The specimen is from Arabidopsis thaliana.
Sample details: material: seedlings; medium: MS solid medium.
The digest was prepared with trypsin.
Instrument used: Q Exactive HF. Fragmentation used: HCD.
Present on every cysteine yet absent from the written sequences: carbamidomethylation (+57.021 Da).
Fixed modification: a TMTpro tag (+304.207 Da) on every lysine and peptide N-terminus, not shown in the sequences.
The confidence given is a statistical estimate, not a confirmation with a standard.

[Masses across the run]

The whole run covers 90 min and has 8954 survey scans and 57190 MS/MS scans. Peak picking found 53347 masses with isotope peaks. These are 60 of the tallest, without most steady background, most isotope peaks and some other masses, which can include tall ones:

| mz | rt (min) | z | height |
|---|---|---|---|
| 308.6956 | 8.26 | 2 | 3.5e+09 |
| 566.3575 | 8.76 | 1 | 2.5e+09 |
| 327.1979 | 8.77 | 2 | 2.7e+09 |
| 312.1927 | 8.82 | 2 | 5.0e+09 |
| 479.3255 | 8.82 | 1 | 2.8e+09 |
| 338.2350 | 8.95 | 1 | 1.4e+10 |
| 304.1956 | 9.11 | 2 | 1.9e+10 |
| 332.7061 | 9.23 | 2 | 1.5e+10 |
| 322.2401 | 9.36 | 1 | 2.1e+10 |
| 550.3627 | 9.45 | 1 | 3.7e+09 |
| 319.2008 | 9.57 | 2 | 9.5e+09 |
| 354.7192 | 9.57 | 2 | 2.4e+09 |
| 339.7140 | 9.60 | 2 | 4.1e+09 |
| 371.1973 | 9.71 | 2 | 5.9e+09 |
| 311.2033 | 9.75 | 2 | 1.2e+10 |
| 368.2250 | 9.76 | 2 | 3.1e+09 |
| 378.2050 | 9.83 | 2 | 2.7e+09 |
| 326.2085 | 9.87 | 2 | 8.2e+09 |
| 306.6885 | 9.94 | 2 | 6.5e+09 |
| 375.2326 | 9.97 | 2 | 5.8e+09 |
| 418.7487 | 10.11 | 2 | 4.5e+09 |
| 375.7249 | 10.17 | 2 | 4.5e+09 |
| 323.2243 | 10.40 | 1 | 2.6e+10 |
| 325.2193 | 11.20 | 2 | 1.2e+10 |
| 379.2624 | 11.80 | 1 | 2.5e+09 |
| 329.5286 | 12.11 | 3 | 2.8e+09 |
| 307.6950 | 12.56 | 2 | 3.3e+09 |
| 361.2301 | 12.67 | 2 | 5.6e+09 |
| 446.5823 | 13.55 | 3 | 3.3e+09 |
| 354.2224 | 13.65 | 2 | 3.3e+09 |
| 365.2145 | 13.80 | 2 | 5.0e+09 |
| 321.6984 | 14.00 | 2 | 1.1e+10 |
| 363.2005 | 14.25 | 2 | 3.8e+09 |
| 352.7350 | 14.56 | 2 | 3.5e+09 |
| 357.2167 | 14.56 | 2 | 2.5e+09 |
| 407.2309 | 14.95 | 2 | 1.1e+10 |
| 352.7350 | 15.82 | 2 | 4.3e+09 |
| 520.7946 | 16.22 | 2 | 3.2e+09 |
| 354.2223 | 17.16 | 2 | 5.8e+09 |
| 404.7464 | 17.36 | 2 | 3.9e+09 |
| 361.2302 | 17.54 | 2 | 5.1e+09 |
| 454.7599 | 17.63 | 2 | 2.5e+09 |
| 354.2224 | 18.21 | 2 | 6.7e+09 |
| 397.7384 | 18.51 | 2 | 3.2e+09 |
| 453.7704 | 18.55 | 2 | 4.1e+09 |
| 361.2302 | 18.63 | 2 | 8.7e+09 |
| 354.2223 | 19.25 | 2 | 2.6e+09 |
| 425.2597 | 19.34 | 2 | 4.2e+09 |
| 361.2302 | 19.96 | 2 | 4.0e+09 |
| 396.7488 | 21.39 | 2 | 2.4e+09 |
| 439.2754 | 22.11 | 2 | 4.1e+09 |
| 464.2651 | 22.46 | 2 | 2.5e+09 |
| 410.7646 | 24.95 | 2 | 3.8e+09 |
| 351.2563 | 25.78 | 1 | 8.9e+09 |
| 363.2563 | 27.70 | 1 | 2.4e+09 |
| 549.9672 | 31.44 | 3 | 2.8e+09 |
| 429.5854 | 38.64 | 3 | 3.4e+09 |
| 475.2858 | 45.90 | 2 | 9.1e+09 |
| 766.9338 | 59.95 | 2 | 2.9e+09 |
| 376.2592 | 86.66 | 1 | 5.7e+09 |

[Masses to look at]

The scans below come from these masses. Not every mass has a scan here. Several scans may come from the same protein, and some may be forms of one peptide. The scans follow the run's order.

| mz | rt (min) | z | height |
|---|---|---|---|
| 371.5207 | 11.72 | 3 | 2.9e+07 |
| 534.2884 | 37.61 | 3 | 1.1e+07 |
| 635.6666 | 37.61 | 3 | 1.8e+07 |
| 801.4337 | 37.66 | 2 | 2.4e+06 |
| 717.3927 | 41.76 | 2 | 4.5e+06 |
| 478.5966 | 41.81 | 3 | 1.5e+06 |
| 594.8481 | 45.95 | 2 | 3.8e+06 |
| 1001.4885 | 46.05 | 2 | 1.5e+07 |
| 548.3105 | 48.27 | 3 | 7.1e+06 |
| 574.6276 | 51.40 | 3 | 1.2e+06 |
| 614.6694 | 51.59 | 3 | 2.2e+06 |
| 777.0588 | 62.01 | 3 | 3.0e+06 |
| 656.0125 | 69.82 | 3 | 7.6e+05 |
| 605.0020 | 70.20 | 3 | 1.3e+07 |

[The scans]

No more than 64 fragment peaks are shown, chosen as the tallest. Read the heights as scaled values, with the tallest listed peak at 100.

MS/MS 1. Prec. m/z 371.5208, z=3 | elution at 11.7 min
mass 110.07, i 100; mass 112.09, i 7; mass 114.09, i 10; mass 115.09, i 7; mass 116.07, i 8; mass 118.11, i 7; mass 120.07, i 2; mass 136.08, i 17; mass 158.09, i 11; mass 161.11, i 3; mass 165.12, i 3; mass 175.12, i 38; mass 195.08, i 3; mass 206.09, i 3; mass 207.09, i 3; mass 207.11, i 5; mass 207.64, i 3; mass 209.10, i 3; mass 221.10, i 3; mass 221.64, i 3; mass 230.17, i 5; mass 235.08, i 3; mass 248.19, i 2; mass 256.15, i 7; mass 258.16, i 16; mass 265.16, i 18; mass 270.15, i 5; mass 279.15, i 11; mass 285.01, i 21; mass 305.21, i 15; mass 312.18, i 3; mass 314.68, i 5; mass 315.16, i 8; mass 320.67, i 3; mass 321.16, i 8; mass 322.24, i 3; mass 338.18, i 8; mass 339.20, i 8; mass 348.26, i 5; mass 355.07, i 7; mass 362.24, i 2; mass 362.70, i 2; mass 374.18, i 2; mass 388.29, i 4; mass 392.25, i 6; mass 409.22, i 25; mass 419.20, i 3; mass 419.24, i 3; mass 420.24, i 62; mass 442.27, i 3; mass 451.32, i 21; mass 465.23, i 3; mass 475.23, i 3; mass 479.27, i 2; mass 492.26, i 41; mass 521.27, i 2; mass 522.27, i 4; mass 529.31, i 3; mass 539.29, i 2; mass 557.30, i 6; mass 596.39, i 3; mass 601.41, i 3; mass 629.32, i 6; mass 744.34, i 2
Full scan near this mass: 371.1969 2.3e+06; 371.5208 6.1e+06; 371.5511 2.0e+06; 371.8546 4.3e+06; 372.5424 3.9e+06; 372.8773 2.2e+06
Call: no reliable match

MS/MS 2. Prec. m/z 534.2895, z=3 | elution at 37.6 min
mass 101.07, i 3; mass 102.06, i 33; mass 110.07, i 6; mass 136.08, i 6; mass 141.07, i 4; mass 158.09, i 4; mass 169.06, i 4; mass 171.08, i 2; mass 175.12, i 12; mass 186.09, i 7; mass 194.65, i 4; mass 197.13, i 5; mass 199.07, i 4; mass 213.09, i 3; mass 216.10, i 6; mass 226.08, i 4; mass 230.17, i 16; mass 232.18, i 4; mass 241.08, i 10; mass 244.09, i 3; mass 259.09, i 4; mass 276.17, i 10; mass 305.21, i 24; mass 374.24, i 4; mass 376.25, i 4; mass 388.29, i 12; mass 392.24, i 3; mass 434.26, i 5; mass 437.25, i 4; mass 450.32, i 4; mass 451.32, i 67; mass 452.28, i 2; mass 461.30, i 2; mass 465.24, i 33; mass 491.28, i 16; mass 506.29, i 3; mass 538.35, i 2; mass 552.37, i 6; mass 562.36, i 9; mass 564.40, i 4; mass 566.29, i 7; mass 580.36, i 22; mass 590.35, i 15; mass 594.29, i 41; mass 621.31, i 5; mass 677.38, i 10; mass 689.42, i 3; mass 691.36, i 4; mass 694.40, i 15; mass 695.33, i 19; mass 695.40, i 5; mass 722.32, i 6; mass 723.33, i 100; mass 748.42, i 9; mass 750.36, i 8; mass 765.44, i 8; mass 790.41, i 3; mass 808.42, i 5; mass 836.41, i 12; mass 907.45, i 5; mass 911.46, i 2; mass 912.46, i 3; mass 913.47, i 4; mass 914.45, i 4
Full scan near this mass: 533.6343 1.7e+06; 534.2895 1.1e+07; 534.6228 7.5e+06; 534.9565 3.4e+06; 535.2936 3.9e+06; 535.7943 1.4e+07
Call: CEEIANEK (prob. 99%)
Protein: Protein ROOT HAIR DEFECTIVE 3 (RHD3, P93042) (or a close relative)
Labelled peaks:
* 102.06 = imm(E)
* 158.09 = AN-CO internal
* 186.09 = AN internal
* 216.10 = NE-CO internal
* 226.08 = NE-H2O internal
* 241.08 = EE-H2O internal
* 244.09 = NE internal
* 259.09 = EE internal
* 305.21 = tag ion
* 437.25 = a1
* 451.32 = y1
* 465.24 = b1
* 562.36 = y2-H2O
* 566.29 = a2
* 580.36 = y2
* 594.29 = b2
* 677.38 = y3-NH3
* 694.40 = y3
* 695.33 = a3
* 723.33 = b3
* 748.42 = y4-NH3
* 765.44 = y4
* 808.42 = a4
* 836.41 = b4
* 907.45 = b5

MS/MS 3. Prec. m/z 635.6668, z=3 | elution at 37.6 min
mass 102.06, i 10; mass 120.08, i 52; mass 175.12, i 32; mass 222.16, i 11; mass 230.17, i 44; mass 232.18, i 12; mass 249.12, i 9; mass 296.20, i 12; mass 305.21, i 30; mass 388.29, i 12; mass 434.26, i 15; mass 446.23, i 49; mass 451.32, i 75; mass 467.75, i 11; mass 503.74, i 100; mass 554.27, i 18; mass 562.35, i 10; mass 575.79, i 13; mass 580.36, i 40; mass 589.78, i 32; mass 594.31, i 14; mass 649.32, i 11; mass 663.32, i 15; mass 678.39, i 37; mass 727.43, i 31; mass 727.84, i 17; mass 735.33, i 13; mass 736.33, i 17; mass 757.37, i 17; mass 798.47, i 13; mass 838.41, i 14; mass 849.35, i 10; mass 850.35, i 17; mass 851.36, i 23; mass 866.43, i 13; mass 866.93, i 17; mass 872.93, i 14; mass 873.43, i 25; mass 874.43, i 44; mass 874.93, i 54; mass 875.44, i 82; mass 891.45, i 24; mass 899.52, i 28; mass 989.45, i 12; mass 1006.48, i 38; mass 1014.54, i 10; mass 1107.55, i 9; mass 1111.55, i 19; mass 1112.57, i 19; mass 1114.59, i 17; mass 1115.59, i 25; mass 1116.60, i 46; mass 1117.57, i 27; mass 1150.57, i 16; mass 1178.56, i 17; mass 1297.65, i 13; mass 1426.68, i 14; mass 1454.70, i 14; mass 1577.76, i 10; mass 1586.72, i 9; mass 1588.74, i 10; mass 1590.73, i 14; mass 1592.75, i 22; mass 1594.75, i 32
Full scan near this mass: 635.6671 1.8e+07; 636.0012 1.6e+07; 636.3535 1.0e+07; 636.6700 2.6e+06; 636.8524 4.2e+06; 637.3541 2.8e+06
Call: ERGEDDTAFEK (prob. 99%)
Protein: Protein ROOT HAIR DEFECTIVE 3 (RHD3, P93042) (or a close relative)
Labelled peaks:
* 102.06 = imm(E)
* 120.08 = imm(F)
* 305.21 = tag ion
* 434.26 = b1
* 446.23 = b5 2+
* 451.32 = y1
* 503.74 = b6 2+
* 554.27 = b7 2+
* 562.35 = y2-H2O
* 580.36 = y2
* 589.78 = b8 2+
* 649.32 = y9-H2O 2+
* 663.32 = b9 2+
* 727.43 = y3
* 727.84 = b10 2+
* 798.47 = y4
* 891.45 = b5
* 899.52 = y5
* 989.45 = b6-NH3
* 1006.48 = b6
* 1014.54 = y6
* 1111.55 = y7-H2O
* 1150.57 = a8
* 1178.56 = b8
* 1454.70 = y10-NH3

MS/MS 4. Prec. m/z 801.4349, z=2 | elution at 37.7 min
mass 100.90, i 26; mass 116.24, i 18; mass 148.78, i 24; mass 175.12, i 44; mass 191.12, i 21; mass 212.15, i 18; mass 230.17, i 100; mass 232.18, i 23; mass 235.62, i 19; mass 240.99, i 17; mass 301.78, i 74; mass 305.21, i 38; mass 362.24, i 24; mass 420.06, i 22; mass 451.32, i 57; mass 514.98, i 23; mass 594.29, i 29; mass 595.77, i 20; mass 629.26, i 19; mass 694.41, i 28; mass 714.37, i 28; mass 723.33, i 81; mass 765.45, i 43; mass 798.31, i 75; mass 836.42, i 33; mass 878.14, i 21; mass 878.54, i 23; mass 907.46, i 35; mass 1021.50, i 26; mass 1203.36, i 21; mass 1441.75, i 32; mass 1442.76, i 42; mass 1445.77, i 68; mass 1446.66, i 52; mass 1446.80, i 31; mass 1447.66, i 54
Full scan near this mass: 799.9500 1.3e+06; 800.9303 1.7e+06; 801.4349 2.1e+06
Call: CEEIANEK selected as M+1 (prob. 99%)
Protein: Protein ROOT HAIR DEFECTIVE 3 (RHD3, P93042) (or a close relative)
Labelled peaks:
* 305.21 = tag ion
* 451.32 = y1
* 594.29 = b2
* 694.41 = y3
* 723.33 = b3
* 765.45 = y4
* 836.42 = b4
* 878.54 = y5
* 907.46 = b5
* 1021.50 = b6

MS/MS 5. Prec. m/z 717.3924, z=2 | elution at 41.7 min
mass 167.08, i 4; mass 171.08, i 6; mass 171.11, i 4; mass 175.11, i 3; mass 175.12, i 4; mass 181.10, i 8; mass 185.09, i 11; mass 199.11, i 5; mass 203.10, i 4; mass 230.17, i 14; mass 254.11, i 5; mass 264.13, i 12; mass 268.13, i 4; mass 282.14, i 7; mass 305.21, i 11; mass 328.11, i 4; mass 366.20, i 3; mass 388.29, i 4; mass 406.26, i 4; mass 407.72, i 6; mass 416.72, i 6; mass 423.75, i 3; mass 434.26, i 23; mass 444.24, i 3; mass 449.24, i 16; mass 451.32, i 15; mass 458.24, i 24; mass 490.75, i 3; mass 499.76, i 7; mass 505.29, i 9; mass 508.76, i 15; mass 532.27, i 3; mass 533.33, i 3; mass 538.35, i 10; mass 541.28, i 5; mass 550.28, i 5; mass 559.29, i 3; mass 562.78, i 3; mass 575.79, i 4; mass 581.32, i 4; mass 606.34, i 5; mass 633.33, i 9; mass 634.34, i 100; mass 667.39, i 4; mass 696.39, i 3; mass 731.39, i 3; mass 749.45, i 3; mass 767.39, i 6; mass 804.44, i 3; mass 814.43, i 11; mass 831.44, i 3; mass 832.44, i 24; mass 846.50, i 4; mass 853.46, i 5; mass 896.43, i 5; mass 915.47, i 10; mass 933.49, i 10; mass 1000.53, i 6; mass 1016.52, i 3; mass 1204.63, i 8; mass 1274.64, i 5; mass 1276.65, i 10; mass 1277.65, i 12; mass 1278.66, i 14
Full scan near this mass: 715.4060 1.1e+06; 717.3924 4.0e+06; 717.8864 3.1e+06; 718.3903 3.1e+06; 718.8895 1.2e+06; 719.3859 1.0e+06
Call: EFGEESK (prob. 90%)
Protein: Protein DETOXIFICATION 33 (DTX33, Q9SX83)
Labelled peaks:
* 305.21 = tag ion
* 406.26 = a1
* 434.26 = b1
* 451.32 = y1
* 538.35 = y2
* 581.32 = b2
* 667.39 = y3
* 767.39 = b4
* 853.46 = y5
* 896.43 = b5
* 1000.53 = y6

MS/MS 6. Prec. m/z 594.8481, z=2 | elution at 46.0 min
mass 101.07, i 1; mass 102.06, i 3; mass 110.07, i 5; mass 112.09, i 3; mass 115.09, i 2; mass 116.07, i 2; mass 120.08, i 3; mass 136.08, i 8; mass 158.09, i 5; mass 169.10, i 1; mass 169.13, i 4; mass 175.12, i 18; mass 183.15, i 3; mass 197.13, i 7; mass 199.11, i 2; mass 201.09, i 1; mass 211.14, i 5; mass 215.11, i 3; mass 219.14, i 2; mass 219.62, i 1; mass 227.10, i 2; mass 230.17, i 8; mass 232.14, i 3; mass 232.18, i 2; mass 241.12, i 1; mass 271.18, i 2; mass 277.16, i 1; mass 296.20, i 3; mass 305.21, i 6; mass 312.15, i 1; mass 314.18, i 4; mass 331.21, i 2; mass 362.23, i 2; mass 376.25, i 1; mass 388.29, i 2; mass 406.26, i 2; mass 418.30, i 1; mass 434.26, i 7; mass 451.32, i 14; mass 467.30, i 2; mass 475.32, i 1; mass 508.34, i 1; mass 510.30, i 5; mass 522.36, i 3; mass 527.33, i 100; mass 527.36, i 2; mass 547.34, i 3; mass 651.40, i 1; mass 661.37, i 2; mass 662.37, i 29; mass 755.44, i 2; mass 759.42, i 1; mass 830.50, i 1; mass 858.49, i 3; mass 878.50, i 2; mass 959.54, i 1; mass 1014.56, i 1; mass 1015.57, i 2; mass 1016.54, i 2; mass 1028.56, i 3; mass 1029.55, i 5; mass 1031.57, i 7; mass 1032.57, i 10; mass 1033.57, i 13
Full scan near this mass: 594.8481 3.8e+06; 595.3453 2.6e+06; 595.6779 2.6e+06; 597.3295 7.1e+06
Call: ELDPVVGR (prob. 99%)
Protein: Serine/threonine-protein kinase EDR1 (EDR1, Q9FPR3)
Labelled peaks:
* 102.06 = imm(E)
* 112.09 = imm(R-NH3)
* 158.09 = y1-NH3
* 169.13 = PV-CO internal
* 175.12 = y1
* 197.13 = PV internal
* 215.11 = y2-NH3
* 232.14 = y2
* 296.20 = PVV internal
* 305.21 = tag ion
* 312.15 = DPV internal
* 314.18 = y3-NH3
* 331.21 = y3
* 406.26 = a1
* 434.26 = b1
* 510.30 = y5-NH3
* 527.33 = y5
* 547.34 = b2
* 662.37 = b3
* 755.44 = y7
* 759.42 = b4
* 858.49 = b5

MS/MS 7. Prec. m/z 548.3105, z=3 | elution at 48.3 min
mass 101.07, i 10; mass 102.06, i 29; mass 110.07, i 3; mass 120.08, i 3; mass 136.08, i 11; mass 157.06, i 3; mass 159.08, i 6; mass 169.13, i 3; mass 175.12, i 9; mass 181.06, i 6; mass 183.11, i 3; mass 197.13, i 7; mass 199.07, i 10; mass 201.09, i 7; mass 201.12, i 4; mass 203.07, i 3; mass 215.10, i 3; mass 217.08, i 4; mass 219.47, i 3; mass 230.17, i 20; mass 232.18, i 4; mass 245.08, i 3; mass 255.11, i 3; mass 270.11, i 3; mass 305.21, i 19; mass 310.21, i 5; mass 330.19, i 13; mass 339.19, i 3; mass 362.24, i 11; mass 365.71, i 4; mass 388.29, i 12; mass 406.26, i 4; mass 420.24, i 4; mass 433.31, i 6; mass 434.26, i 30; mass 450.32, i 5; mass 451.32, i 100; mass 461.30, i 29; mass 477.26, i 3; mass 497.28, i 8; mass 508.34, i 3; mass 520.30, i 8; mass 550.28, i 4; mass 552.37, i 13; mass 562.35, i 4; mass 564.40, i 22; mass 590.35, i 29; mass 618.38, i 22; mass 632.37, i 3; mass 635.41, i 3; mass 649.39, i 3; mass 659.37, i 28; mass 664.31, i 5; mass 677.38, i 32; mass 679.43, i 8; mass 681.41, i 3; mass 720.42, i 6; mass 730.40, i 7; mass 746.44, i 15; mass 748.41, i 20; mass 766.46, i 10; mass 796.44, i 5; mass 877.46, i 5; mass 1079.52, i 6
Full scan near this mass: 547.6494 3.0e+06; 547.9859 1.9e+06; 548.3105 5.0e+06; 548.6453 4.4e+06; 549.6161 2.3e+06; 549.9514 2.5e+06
Call: GVESAESDLK (prob. 99%)
Protein: Heavy metal-associated isoprenylated plant protein 7 (HIPP07, Q9C5D3)
Labelled peaks:
* 102.06 = imm(E)
* 159.08 = SA internal
* 199.07 = ES-H2O internal
* 201.09 = AE internal
* 203.07 = SD internal
* 217.08 = ES internal
* 305.21 = tag ion
* 362.24 = b1
* 433.31 = a2
* 451.32 = y1
* 461.30 = b2
* 562.35 = a3
* 564.40 = y2
* 590.35 = b3
* 649.39 = a4
* 659.37 = b4-H2O
* 677.38 = b4
* 679.43 = y3
* 720.42 = a5
* 730.40 = b5-H2O
* 748.41 = b5
* 766.46 = y4
* 877.46 = b6
* 1079.52 = b8

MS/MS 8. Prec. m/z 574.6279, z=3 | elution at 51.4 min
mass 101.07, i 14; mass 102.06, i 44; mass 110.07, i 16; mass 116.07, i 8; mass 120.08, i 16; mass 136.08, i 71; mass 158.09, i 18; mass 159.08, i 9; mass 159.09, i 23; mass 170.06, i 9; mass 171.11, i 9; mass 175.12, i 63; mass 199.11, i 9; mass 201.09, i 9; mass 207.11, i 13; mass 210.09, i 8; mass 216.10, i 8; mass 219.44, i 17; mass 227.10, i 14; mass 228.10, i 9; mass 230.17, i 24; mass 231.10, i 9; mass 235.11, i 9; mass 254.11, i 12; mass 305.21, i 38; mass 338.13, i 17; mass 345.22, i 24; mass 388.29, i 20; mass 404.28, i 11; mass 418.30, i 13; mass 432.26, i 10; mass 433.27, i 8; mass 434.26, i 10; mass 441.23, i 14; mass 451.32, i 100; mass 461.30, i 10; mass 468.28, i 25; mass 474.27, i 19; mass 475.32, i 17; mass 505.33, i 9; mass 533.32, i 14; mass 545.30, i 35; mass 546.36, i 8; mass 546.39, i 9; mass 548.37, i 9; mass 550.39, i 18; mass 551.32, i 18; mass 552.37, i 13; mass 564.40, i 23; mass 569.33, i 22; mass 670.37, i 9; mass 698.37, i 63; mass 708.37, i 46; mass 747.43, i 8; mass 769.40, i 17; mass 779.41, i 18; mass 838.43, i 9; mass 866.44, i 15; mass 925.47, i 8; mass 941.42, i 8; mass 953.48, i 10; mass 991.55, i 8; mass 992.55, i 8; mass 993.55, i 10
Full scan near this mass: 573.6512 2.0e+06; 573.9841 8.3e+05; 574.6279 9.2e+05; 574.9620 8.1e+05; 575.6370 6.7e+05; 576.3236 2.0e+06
Call: YTEASSAYAEGLR (prob. 99%)
Protein: TPR repeat-containing thioredoxin TTL1 (TTL1, Q9MAH1)
Labelled peaks:
* 102.06 = imm(E)
* 136.08 = imm(Y)
* 158.09 = y1-NH3
* 159.08 = AS internal
* 171.11 = GL internal
* 175.12 = y1
* 201.09 = EA internal
* 207.11 = AY-CO internal
* 231.10 = TE internal
* 235.11 = AY internal
* 305.21 = tag ion
* 345.22 = y3
* 468.28 = b1
* 474.27 = y4
* 545.30 = y5
* 551.32 = b2-H2O
* 569.33 = b2
* 670.37 = a3
* 698.37 = b3
* 708.37 = y6
* 769.40 = b4
* 779.41 = y7
* 866.44 = y8

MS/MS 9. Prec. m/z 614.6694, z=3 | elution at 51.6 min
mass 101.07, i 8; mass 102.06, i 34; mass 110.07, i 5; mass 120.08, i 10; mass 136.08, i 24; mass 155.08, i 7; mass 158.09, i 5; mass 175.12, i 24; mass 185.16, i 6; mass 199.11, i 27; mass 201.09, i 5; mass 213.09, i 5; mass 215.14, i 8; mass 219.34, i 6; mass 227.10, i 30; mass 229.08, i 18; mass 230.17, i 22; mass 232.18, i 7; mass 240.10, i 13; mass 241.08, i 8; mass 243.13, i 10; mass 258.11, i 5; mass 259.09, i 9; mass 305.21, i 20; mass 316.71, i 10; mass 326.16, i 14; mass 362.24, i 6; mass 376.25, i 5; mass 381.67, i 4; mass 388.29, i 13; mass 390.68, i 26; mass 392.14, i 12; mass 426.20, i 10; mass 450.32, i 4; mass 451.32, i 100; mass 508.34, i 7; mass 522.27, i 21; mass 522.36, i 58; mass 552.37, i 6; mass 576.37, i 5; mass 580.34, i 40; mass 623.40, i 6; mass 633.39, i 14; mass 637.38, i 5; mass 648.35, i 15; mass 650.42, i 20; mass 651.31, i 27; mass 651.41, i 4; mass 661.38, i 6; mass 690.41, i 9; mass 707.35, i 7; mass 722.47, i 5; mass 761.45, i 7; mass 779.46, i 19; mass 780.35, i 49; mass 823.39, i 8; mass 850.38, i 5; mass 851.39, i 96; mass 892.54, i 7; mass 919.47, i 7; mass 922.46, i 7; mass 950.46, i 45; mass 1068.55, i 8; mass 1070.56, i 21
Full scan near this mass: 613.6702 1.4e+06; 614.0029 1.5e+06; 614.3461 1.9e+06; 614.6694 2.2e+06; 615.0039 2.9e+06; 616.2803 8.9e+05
Call: GCEEAVIEQAK (prob. 99%)
Protein: Protein ROOT HAIR DEFECTIVE 3 (RHD3, P93042)
Labelled peaks:
* 101.07 = imm(Q)
* 102.06 = imm(E)
* 201.09 = EA internal
* 215.14 = IE-CO internal
* 240.10 = EQ-H2O internal
* 241.08 = EE-H2O internal
* 243.13 = IE internal
* 258.11 = EQ internal
* 259.09 = EE internal
* 305.21 = tag ion
* 362.24 = b1
* 451.32 = y1
* 522.27 = b2
* 522.36 = y2
* 633.39 = y3-NH3
* 650.42 = y3
* 651.31 = b3
* 761.45 = y4-H2O
* 779.46 = y4
* 780.35 = b4
* 823.39 = a5
* 851.39 = b5
* 892.54 = y5
* 922.46 = a6
* 950.46 = b6

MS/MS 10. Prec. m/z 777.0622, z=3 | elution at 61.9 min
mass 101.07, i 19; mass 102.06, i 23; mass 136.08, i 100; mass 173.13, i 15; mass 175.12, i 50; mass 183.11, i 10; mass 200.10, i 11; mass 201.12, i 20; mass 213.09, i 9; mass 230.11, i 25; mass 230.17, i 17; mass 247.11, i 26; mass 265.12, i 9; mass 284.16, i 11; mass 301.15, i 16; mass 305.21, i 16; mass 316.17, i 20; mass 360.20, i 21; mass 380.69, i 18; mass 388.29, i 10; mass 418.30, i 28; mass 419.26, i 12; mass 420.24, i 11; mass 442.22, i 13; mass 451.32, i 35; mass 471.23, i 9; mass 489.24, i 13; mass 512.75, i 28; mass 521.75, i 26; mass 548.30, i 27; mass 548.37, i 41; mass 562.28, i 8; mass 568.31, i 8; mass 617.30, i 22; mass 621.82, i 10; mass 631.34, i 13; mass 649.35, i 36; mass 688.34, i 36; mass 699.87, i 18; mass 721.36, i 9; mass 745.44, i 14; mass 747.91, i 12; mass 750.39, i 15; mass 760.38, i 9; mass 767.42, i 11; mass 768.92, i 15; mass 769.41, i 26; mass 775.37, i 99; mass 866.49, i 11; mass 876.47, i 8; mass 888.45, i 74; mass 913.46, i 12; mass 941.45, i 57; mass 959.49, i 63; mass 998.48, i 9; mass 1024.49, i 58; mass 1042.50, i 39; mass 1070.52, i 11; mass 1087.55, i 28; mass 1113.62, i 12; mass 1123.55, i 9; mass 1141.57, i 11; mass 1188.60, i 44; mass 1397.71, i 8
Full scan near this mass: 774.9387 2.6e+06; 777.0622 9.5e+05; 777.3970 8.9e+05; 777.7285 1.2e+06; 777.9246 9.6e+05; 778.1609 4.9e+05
Call: NETEYTVTQAISAQEANR (prob. 90%)
Protein: Protein ROOT HAIR DEFECTIVE 3 (RHD3, P93042)
Labelled peaks:
* 101.07 = imm(Q)
* 102.06 = imm(E)
* 136.08 = imm(Y)
* 173.13 = TV-CO internal
* 175.12 = y1
* 183.11 = TV-H2O internal
* 200.10 = QA internal
* 201.12 = TV internal
* 230.11 = TQ internal
* 247.11 = YT-H2O internal
* 265.12 = YT internal
* 301.15 = TQA internal
* 305.21 = tag ion
* 360.20 = y3
* 419.26 = b1
* 471.23 = y4-H2O
* 489.24 = y4
* 548.30 = b2
* 617.30 = y5
* 631.34 = b3-H2O
* 649.35 = b3
* 688.34 = y6
* 760.38 = b4-H2O
* 775.37 = y7
* 888.45 = y8
* 913.46 = a5
* 941.45 = b5
* 959.49 = y9
* 1024.49 = b6-H2O
* 1042.50 = b6
* 1070.52 = y10-NH3
* 1087.55 = y10
* 1123.55 = b7-H2O
* 1141.57 = b7
* 1188.60 = y11

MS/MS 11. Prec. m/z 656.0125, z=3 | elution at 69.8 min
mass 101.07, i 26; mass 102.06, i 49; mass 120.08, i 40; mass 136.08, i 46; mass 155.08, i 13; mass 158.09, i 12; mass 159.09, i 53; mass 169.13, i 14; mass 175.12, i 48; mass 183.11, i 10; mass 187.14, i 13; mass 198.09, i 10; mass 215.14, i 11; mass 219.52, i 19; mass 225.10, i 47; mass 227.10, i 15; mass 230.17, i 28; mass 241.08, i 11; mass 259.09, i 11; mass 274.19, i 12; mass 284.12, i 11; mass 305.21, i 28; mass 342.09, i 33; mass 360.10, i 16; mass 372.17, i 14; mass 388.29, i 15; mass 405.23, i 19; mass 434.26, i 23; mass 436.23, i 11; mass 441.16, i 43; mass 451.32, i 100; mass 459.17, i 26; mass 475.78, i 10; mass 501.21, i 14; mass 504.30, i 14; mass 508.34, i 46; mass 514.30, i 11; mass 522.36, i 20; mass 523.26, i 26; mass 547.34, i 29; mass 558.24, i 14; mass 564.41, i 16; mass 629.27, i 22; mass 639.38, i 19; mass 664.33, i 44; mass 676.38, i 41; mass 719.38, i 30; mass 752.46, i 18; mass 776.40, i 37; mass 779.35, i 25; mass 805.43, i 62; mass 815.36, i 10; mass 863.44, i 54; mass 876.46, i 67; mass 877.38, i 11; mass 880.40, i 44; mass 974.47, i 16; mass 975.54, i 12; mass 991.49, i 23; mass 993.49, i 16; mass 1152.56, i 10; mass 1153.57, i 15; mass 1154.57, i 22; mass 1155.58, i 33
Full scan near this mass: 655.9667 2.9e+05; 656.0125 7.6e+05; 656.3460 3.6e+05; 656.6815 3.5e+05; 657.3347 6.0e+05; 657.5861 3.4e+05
Call: ELEEAVQSGPVSGFGR (prob. 99%)
Protein: Protein ROOT HAIR DEFECTIVE 3 (RHD3, P93042)
Labelled peaks:
* 101.07 = imm(Q)
* 102.06 = imm(E)
* 120.08 = imm(F)
* 158.09 = y1-NH3
* 175.12 = y1
* 305.21 = tag ion
* 434.26 = b1
* 436.23 = y4
* 523.26 = y5
* 547.34 = b2
* 676.38 = b3
* 719.38 = y7
* 776.40 = y8
* 805.43 = b4
* 863.44 = y9
* 876.46 = b5
* 974.47 = y10-NH3
* 991.49 = y10

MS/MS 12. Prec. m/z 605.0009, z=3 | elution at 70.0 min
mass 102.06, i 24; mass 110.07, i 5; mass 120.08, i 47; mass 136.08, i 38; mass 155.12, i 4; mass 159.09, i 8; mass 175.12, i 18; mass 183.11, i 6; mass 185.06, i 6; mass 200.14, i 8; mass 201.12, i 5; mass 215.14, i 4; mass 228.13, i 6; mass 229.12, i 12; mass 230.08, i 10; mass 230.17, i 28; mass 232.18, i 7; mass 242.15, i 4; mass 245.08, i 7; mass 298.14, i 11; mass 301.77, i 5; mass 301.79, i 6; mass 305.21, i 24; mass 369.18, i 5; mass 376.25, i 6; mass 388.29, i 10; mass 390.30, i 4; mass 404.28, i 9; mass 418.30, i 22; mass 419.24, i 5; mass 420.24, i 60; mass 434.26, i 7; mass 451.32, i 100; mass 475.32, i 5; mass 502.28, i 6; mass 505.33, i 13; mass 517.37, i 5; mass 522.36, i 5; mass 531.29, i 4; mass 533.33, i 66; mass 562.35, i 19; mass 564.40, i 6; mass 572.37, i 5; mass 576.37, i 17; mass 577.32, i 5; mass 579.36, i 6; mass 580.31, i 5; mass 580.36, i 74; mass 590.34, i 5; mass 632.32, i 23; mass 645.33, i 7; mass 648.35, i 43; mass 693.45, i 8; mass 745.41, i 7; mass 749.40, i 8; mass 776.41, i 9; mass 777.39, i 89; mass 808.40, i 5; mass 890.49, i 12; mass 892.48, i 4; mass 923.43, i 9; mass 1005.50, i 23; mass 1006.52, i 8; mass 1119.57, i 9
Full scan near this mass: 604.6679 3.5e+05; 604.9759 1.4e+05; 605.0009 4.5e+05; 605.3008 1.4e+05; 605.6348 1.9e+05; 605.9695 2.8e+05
Call: LDDELDNIEK selected as M+1 (prob. 99%)
Protein: Protein ROOT HAIR DEFECTIVE 3 (RHD3, P93042)
Labelled peaks:
* 102.06 = imm(E)
* 200.14 = NI-CO internal
* 201.12 = LD-CO internal
* 228.13 = NI internal
* 229.12 = LD internal
* 230.08 = DN internal
* 245.08 = DE internal
* 305.21 = tag ion
* 390.30 = a1
* 418.30 = b1
* 451.32 = y1
* 505.33 = a2
* 533.33 = b2
* 562.35 = y2-H2O
* 580.36 = y2
* 648.35 = b3
* 693.45 = y3
* 749.40 = a4
* 777.39 = b4
* 1005.50 = b6

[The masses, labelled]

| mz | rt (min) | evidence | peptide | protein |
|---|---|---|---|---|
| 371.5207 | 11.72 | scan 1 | not assigned | - |
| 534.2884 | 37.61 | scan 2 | CEEIANEK | RHD3 (or a close relative) |
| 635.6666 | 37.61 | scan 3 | ERGEDDTAFEK | RHD3 (or a close relative) |
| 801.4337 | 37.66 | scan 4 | CEEIANEK selected as M+1 | RHD3 (or a close relative) |
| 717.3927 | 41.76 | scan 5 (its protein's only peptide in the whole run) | EFGEESK | DTX33 (rests on one peptide) |
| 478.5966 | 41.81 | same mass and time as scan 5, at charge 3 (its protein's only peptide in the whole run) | EFGEESK | DTX33 (rests on one peptide) |
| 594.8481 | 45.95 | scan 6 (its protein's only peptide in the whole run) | ELDPVVGR | EDR1 (rests on one peptide) |
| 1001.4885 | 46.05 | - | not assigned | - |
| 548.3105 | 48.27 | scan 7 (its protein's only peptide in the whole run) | GVESAESDLK | HIPP07 (rests on one peptide) |
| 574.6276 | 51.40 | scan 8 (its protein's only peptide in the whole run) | YTEASSAYAEGLR | TTL1 (rests on one peptide) |
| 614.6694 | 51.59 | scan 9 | GCEEAVIEQAK | RHD3 |
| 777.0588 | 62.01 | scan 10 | NETEYTVTQAISAQEANR | RHD3 |
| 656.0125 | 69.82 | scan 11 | ELEEAVQSGPVSGFGR | RHD3 |
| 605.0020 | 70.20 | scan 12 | LDDELDNIEK selected as M+1 | RHD3 |

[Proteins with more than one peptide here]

- Scans 2, 3, 4, 9, 10, 11 and 12: 6 peptides of Protein ROOT HAIR DEFECTIVE 3 (RHD3, P93042). These scans cover residues 102-112, 289-296, 308-323, 414-424, 591-600 and 654-671 of its 802 residues. 2 of the peptides could also come from a close relative.